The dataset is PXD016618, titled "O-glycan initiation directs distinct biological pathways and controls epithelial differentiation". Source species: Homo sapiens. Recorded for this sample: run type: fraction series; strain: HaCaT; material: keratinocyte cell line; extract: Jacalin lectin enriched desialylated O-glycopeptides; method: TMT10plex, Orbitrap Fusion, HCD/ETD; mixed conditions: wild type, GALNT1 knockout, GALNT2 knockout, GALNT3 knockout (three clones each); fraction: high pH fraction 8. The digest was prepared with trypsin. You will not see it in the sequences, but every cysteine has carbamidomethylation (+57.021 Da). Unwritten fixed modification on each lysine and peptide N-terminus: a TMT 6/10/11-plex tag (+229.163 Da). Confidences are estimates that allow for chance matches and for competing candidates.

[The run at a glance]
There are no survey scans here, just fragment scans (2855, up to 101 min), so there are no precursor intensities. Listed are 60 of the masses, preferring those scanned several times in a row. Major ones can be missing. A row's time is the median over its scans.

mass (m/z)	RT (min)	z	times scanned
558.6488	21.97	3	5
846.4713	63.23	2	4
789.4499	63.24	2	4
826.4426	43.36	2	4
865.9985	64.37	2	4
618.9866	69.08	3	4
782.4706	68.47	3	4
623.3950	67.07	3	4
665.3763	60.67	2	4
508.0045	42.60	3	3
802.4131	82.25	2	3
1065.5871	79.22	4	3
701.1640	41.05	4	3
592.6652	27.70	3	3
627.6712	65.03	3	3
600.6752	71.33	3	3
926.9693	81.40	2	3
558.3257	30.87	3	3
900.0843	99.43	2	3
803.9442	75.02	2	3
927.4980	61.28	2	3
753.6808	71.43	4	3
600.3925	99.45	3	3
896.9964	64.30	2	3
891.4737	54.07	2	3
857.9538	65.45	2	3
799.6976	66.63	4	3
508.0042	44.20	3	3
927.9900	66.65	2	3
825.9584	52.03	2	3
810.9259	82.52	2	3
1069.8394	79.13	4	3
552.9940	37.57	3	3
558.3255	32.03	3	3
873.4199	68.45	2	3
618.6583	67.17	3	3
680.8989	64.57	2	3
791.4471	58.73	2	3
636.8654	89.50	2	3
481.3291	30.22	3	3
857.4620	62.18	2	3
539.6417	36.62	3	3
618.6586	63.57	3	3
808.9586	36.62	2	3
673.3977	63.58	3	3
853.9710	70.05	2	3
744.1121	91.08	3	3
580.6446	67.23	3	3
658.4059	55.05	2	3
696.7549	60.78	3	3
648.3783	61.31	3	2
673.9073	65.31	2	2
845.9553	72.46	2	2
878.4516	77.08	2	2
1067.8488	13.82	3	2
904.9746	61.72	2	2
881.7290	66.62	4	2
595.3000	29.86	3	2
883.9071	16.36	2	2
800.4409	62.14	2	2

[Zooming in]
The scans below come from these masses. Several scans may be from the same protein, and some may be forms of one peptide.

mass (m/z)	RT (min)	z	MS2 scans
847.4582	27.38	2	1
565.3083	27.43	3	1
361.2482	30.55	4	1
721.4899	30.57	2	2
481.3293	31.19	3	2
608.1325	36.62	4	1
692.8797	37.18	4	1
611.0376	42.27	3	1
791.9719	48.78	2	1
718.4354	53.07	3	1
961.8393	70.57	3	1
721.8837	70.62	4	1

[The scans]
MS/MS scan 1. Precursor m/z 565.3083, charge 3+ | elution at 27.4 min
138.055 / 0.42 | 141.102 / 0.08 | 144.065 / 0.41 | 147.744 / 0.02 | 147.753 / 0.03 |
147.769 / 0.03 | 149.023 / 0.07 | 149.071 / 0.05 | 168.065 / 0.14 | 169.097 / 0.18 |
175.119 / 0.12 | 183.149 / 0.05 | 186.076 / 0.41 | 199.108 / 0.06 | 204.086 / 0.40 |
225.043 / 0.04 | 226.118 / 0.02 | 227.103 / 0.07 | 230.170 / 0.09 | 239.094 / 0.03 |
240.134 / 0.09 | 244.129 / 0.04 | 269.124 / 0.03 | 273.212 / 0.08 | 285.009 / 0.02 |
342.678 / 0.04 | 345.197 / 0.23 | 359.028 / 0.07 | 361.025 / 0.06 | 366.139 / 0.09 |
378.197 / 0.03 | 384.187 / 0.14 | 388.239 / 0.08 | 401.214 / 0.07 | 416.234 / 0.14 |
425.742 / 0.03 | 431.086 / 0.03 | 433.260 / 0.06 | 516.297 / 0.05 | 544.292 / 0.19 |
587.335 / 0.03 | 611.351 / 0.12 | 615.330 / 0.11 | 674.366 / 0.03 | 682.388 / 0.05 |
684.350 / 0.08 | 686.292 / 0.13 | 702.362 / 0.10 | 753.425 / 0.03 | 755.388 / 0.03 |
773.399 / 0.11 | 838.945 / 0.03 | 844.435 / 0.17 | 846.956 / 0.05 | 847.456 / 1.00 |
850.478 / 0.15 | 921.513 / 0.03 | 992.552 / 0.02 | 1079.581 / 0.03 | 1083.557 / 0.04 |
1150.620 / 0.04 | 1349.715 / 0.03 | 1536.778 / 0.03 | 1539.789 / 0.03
Annotated peaks:
175.119 → y1
230.170 → intact tag
240.134 → int(AAP)
345.197 → b1
384.187 → y3-17
388.239 → a2
401.214 → y3
416.234 → b2
425.742 → y8^2+
516.297 → a3
544.292 → b3
587.335 → a4
611.351 → y5
615.330 → b4
674.366 → a5
682.388 → y6
684.350 → b5-18
702.362 → b5
753.425 → y7
755.388 → b6-18
773.399 → b6
844.435 → b7
847.456 → p^2+
850.478 → y8
921.513 → y9
992.552 → y10
1079.581 → y11
1083.557 → b10
1150.620 → y12
1349.715 → y14
Putative IDs:
#1 DAQASAAPAAPLPER 0.99
From: Equilibrative nucleoside transporter 1 (SLC29A1, Q99808)

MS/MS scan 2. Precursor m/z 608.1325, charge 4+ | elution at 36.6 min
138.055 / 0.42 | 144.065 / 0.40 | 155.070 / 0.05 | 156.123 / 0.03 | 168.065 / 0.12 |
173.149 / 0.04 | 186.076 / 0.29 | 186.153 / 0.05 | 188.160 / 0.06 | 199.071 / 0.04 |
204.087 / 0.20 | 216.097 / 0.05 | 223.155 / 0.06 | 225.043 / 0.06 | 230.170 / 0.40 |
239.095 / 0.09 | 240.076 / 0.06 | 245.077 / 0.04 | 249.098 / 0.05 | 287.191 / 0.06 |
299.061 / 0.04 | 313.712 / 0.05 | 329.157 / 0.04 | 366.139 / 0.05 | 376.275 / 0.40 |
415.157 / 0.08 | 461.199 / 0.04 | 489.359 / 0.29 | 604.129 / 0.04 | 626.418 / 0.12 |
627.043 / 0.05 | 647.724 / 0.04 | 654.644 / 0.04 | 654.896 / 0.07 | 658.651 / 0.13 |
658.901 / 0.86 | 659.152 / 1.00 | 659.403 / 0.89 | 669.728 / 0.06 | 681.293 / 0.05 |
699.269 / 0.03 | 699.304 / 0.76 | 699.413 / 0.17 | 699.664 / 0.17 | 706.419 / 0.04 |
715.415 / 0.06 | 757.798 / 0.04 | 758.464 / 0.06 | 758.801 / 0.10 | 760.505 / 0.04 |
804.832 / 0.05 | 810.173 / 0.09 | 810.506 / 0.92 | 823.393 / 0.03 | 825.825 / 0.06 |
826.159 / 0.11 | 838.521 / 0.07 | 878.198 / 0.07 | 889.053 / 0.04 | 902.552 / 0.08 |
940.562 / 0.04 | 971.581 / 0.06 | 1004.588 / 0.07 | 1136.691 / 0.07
Annotated peaks:
230.170 → intact tag
287.191 → b1
313.712 → y3^2+
376.275 → y1
489.359 → y2
626.418 → y3
647.724 → b11^3+
810.506 → p^3+
838.521 → b9^2+
902.552 → b10^2+
Putative IDs:
#1 GIKTKSPFEQHIK 0.65
#2 anything else 0.35
From: Protein FAM3C (FAM3C, Q92520), if the peptide is right

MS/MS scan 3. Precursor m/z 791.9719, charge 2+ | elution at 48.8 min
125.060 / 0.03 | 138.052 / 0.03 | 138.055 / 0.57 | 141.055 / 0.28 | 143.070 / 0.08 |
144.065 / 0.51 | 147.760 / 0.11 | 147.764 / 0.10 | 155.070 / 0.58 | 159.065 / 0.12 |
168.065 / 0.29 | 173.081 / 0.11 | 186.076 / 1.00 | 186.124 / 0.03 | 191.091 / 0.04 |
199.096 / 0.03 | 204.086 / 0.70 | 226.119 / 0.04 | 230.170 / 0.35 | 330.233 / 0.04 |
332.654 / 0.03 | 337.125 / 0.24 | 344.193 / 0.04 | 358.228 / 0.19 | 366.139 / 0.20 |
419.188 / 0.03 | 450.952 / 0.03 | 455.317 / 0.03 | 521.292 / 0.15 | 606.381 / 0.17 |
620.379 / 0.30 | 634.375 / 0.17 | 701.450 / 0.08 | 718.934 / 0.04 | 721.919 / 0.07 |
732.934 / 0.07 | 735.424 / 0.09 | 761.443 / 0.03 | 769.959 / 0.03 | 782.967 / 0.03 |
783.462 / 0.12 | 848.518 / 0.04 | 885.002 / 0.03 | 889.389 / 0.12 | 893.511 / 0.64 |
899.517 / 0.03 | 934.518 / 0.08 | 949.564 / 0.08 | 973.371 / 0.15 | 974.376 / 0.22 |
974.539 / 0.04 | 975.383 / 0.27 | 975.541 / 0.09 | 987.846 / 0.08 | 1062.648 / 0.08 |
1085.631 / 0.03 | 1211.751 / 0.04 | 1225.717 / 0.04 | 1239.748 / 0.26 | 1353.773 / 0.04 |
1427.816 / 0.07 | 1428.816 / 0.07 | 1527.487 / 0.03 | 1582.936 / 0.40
Annotated peaks:
230.170 → intact tag
330.233 → a2
358.228 → b2
521.292 → b3
606.381 → a4
634.375 → b4
782.967 → p-18^2+
783.462 → p-17^2+
949.564 → y6
1062.648 → y7
1225.717 → y8
1582.936 → p
Putative IDs:
#1 GAYLLM[Oxidation]ELAK 0.75
#2 anything else 0.25
From: Monoglyceride lipase (MGLL, Q99685), if the peptide is right

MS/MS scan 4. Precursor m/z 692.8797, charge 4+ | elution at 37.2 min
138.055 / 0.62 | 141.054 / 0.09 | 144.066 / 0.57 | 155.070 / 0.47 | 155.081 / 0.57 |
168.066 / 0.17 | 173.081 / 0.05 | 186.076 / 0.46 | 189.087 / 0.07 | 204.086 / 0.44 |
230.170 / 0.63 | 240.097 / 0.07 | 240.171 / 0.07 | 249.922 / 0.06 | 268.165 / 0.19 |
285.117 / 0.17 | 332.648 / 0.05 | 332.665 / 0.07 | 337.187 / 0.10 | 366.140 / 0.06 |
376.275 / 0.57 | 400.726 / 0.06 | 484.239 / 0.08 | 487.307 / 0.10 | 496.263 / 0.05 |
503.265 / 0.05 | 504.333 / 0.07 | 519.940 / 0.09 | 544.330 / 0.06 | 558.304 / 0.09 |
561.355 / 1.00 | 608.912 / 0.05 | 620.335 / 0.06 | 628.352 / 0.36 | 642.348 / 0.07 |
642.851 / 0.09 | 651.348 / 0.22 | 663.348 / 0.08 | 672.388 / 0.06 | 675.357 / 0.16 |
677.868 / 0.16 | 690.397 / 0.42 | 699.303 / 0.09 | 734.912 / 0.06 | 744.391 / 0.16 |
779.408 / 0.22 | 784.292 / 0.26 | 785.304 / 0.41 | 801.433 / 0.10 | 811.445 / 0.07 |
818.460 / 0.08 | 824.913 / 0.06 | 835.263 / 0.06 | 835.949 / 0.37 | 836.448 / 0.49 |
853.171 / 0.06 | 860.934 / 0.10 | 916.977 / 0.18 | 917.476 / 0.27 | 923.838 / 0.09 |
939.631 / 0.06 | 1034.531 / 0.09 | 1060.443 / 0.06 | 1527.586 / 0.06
Annotated peaks:
230.170 → intact tag
268.165 → int(LPG)
337.187 → y4-17^2+
376.275 → y1
400.726 → y5-18^2+
484.239 → int(PGLSE)
487.307 → y2-17
504.333 → y2
544.330 → y3-17
561.355 → y3
642.348 → b10^2+
642.851 → b10^2+ iso1
651.348 → y10^2+
672.388 → y4-18
677.868 → b11^2+
690.397 → y4
801.433 → y5-17
811.445 → b14^2+
818.460 → y5
1034.531 → y7
Putative IDs:
#1 SSSSRTPLTHALPGLSEQEGQK 0.90
From: Glypican-1 (GPC1, P35052)

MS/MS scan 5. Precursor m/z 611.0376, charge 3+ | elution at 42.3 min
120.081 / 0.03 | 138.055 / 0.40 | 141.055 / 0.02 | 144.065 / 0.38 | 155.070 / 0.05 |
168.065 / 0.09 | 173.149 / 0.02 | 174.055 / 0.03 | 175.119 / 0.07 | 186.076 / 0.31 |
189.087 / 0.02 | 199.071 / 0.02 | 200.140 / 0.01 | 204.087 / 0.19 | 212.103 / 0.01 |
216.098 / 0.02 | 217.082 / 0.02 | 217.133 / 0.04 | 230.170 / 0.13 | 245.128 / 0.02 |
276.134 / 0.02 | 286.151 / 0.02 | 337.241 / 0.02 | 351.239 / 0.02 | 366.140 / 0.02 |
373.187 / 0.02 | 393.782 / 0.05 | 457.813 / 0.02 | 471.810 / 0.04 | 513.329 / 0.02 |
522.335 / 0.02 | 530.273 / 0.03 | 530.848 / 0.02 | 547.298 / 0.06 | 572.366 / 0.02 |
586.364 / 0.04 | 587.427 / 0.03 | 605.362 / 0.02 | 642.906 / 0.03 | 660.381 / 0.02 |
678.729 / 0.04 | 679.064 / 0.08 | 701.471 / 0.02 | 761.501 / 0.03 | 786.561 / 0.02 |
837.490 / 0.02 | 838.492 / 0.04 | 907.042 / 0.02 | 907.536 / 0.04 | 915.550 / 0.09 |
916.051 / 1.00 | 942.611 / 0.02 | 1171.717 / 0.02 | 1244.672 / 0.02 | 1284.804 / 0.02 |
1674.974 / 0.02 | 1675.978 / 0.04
Annotated peaks:
120.081 → F immonium
175.119 → y1
230.170 → intact tag
286.151 → y2-17
351.239 → b3^2+
471.810 → b5^2+
513.329 → b6-18^2+
522.335 → b6^2+
530.273 → y4-17
547.298 → y4
586.364 → b7^2+
587.427 → b1
605.362 → p-17^3+
642.906 → b8^2+
660.381 → y5
701.471 → b3
916.051 → p^2+
942.611 → b5
1171.717 → b7
1244.672 → y11
1284.804 → b8
Putative IDs:
#1 KGGIQTQLPFQR 0.90
From: Anosmin-1 (ANOS1, P23352)

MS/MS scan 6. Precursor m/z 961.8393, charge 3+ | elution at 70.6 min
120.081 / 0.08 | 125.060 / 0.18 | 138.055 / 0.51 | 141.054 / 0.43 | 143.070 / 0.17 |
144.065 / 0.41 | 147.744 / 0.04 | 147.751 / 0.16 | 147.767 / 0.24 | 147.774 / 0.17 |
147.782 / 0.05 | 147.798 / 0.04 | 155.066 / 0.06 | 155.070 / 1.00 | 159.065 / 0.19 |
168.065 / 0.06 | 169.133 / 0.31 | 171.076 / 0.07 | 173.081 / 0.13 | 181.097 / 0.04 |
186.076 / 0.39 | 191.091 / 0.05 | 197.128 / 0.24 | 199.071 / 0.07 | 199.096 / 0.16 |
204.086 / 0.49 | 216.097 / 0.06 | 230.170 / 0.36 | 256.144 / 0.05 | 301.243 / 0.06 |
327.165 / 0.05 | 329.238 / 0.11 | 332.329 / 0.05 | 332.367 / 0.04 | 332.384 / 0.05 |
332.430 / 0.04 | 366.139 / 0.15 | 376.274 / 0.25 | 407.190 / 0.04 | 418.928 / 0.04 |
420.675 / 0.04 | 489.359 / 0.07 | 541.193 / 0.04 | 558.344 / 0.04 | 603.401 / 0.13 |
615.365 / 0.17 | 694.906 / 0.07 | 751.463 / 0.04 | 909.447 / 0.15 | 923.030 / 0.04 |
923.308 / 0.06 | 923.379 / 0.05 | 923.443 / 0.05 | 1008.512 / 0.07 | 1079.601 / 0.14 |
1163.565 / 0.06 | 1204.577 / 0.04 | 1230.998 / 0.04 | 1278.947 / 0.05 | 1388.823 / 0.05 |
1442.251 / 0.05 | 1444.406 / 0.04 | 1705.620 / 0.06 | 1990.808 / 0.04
Annotated peaks:
120.081 → F immonium
230.170 → intact tag
301.243 → a1
329.238 → b1
376.274 → y1
489.359 → y2
558.344 → b4
603.401 → y3
615.365 → b5
694.906 → y11^2+
1079.601 → y8
1163.565 → b10
1442.251 → p^2+
Putative IDs:
#1 VTAGGPCSFGSGSTPVIGGNTFNLK 0.90
From: Protein jagged-1 (JAG1, P78504)

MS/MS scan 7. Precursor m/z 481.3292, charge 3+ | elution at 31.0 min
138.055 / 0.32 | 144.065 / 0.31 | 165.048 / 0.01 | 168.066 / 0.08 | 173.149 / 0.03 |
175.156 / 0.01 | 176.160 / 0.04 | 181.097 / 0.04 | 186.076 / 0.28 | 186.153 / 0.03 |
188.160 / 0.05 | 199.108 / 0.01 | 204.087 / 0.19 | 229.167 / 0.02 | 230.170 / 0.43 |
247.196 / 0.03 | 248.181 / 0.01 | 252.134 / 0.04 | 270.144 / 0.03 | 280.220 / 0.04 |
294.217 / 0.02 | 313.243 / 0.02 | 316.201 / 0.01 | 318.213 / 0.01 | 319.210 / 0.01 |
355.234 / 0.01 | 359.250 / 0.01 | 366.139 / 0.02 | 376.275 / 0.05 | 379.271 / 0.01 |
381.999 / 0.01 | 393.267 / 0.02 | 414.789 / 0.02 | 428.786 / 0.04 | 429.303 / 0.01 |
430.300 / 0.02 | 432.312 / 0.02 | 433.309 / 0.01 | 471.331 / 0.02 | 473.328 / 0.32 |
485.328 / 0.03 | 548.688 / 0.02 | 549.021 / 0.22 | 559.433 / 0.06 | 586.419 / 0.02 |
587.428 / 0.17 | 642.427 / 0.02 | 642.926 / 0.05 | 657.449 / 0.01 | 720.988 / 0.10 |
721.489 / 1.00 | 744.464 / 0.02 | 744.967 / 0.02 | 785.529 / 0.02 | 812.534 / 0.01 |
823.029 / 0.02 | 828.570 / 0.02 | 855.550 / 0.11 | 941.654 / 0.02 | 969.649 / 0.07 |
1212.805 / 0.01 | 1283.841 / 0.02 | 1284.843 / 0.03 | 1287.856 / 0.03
Annotated peaks:
230.170 → intact tag
294.217 → b1^2+
359.250 → y1-17
376.275 → y1
393.267 → b3^2+
428.786 → b4^2+
473.328 → y2
485.328 → b5^2+
559.433 → a1
587.428 → b1
657.449 → y4
721.489 → p^2+
785.529 → b3
855.550 → y6
941.654 → a5
969.649 → b5
Putative IDs:
#1 KPTAIPK 0.90
From: CD99 antigen (CD99, P14209)

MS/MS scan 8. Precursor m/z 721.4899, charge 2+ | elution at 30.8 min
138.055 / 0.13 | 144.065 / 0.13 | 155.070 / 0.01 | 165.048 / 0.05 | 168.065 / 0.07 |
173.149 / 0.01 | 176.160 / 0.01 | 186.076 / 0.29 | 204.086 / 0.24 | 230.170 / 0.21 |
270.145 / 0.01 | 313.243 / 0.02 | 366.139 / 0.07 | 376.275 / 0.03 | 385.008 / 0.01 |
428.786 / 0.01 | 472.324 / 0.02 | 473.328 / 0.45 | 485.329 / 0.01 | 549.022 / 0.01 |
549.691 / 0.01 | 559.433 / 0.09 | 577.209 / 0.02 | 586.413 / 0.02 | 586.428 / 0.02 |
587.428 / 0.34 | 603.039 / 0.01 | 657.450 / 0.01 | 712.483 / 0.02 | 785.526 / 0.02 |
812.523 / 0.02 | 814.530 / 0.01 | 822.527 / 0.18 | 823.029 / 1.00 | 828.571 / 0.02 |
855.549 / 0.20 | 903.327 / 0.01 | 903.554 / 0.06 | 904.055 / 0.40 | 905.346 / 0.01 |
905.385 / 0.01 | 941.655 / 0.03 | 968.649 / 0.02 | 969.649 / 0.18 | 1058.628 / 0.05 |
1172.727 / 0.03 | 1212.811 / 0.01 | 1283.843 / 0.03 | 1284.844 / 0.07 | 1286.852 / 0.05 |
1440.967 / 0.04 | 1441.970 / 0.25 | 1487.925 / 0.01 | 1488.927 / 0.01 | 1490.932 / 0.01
The same neutral mass as scan 7, at another charge and at about the same time. Shared peaks include that scan's b3, b4^2+, b5, b5^2+, y1, y2, y4 and y6.
Annotated peaks:
230.170 → intact tag
270.145 → int(PTA)
376.275 → y1
428.786 → b4^2+
473.328 → y2
485.329 → b5^2+
559.433 → a1
586.413 → y3
587.428 → b1
657.450 → y4
712.483 → p-18^2+
785.526 → b3
855.549 → y6
941.655 → a5
969.649 → b5
1441.970 → p
Putative IDs:
#1 KPTAIPK 0.90
From: CD99 antigen (CD99, P14209)

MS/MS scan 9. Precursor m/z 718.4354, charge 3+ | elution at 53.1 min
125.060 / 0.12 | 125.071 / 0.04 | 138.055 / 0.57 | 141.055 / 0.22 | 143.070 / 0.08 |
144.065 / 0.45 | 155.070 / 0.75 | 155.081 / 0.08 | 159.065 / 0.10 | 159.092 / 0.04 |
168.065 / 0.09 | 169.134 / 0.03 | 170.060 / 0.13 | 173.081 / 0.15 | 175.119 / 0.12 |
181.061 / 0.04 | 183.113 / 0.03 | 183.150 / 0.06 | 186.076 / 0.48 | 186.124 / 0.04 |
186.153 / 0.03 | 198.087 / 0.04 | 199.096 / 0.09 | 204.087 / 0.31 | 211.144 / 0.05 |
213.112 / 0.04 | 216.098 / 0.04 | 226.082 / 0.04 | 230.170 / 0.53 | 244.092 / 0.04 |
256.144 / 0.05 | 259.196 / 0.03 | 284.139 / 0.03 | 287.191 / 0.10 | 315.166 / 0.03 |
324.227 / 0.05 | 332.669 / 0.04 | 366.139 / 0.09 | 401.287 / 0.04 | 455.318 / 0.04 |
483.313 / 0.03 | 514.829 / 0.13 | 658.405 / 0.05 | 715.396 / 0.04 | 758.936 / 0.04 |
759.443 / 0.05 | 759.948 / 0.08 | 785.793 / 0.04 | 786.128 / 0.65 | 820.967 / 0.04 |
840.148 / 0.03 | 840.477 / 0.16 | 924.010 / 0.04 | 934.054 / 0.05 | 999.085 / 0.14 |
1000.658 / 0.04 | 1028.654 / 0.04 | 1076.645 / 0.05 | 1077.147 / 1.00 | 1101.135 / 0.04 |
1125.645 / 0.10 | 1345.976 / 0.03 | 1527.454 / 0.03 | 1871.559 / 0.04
Annotated peaks:
175.119 → y1
230.170 → intact tag
259.196 → a1
287.191 → b1
401.287 → y3
455.318 → a3
483.313 → b3
514.829 → b6^2+
715.396 → b10^2+
934.054 → y15^2+
1000.658 → a6
1028.654 → b6
1077.147 → p^2+
1125.645 → y10
Putative IDs:
#1 GPVSTKPGSCPIILIR 0.90
From: Elafin (PI3, P19957)

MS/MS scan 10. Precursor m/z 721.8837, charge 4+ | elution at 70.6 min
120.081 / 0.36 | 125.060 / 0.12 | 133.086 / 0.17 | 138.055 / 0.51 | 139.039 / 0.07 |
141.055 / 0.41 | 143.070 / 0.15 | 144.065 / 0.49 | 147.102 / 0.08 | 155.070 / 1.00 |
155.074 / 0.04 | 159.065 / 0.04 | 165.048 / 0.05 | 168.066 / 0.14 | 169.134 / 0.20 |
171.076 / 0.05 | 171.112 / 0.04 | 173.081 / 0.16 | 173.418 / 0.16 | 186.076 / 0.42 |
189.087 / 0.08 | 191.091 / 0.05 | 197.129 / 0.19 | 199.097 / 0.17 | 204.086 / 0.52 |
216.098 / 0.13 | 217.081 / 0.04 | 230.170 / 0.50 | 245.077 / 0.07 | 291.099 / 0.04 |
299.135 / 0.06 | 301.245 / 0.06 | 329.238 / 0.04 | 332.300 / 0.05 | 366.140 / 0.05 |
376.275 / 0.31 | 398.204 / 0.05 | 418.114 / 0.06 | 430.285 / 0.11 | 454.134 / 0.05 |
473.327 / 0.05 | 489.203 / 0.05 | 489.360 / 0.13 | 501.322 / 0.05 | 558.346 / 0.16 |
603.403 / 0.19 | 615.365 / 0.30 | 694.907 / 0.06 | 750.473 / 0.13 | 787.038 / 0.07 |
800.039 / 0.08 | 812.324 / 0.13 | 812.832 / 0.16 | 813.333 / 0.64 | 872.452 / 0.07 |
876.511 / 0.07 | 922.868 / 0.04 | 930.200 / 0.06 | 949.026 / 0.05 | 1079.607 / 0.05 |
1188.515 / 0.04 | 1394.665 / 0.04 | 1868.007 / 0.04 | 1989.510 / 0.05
Annotated peaks:
120.081 → F immonium
230.170 → intact tag
301.245 → a1
329.238 → b1
376.275 → y1
430.285 → b2
473.327 → a3
489.360 → y2
501.322 → b3
558.346 → b4
603.403 → y3
615.365 → b5
694.907 → y11^2+
750.473 → y4
872.452 → b7
1079.607 → y8
1394.665 → b13
Putative IDs:
#1 VTAGGPCSFGSGSTPVIGGNTFNLK isolated at M+1 0.99
From: Protein jagged-1 (JAG1, P78504)

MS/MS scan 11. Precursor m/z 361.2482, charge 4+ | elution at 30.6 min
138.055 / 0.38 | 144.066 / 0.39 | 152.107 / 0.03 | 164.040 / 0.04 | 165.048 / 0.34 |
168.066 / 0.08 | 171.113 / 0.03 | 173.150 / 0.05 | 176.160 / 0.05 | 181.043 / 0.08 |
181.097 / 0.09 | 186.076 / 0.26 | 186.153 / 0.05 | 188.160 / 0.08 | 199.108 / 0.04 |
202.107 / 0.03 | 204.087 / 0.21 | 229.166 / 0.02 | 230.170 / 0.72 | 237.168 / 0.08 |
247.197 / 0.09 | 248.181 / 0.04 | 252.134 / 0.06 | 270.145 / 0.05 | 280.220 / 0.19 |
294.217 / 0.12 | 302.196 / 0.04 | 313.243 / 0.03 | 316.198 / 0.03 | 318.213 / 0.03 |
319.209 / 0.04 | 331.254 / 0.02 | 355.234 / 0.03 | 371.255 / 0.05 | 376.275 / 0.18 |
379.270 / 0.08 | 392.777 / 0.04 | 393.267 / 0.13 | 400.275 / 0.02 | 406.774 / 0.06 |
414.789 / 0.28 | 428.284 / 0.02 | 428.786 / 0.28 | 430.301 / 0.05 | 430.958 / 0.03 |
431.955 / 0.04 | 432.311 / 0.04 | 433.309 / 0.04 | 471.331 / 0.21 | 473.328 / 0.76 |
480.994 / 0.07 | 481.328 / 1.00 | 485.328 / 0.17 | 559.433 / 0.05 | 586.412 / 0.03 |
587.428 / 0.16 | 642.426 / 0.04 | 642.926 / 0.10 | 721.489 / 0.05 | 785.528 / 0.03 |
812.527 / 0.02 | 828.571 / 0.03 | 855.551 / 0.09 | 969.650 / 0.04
The same neutral mass as scan 8, in a different charge state and at about the same time. Recurring here: scan 8's b3, b4^2+, b5, b5^2+, y1, y2, y3 and y6.
Annotated peaks:
230.170 → intact tag
237.168 → y2^2+
252.134 → int(PTA-18)
270.145 → int(PTA)
294.217 → b1^2+
376.275 → y1
393.267 → b3^2+
428.786 → b4^2+
473.328 → y2
481.328 → p^3+
485.328 → b5^2+
559.433 → a1
586.412 → y3
587.428 → b1
721.489 → p^2+
785.528 → b3
855.551 → y6
969.650 → b5
Putative IDs:
#1 KPTAIPK 0.95
From: CD99 antigen (CD99, P14209)

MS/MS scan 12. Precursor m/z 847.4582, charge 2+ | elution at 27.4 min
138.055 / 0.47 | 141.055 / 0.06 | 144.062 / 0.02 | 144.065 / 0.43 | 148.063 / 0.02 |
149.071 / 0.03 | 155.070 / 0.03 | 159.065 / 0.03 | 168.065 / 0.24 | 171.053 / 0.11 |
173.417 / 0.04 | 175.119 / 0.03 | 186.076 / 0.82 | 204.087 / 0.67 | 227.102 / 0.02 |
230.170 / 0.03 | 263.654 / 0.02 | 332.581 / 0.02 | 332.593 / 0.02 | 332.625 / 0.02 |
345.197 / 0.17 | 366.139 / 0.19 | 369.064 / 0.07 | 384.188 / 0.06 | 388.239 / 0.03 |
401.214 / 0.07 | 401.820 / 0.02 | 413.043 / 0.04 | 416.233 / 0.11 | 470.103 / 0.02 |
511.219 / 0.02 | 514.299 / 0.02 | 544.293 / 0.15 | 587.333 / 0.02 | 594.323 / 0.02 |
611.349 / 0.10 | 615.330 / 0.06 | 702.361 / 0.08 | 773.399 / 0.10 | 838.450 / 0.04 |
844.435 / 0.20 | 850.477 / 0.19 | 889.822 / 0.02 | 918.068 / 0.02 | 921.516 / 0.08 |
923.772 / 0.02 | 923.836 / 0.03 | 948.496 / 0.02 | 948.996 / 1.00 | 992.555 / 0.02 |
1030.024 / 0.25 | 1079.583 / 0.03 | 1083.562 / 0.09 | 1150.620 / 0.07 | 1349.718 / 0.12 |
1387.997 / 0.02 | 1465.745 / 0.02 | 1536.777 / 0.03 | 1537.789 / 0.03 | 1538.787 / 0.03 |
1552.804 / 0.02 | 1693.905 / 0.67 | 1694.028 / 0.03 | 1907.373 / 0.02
The same neutral mass as scan 1, at another charge and at about the same time. Recurring here: that scan's y3, y5, y8, y9, y10, y11, y12 and y14.
Annotated peaks:
175.119 → y1
230.170 → intact tag
345.197 → b1
384.188 → y3-17
388.239 → a2
401.214 → y3
416.233 → b2
514.299 → y4
544.293 → b3
587.333 → a4
594.323 → y5-17
611.349 → y5
615.330 → b4
702.361 → b5
773.399 → b6
838.450 → p-18^2+
844.435 → b7
850.477 → y8
921.516 → y9
992.555 → y10
1079.583 → y11
1083.562 → b10
1150.620 → y12
1349.718 → y14
1693.905 → p
Putative IDs:
#1 DAQASAAPAAPLPER 0.99
From: Equilibrative nucleoside transporter 1 (SLC29A1, Q99808)

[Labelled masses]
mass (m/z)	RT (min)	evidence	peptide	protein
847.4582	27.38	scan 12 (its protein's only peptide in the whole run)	DAQASAAPAAPLPER	SLC29A1 (rests on one peptide)
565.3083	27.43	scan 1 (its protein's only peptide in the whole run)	DAQASAAPAAPLPER	SLC29A1 (rests on one peptide)
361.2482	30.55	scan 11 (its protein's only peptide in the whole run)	KPTAIPK	CD99 (rests on one peptide)
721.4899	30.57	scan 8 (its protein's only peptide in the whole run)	KPTAIPK	CD99 (rests on one peptide)
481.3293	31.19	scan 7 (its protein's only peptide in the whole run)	KPTAIPK	CD99 (rests on one peptide)
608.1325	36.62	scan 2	GIKTKSPFEQHIK (uncertain)	FAM3C, if the peptide is right
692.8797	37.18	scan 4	SSSSRTPLTHALPGLSEQEGQK	GPC1
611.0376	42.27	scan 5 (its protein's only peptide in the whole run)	KGGIQTQLPFQR	ANOS1 (rests on one peptide)
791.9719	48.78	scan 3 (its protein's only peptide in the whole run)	GAYLLM[Oxidation]ELAK (uncertain)	MGLL, if the peptide is right (rests on one peptide)
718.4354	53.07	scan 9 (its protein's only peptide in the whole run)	GPVSTKPGSCPIILIR	PI3 (rests on one peptide)
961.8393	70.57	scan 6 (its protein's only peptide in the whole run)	VTAGGPCSFGSGSTPVIGGNTFNLK	JAG1 (rests on one peptide)
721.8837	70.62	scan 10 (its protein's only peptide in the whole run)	VTAGGPCSFGSGSTPVIGGNTFNLK isolated at M+1	JAG1 (rests on one peptide)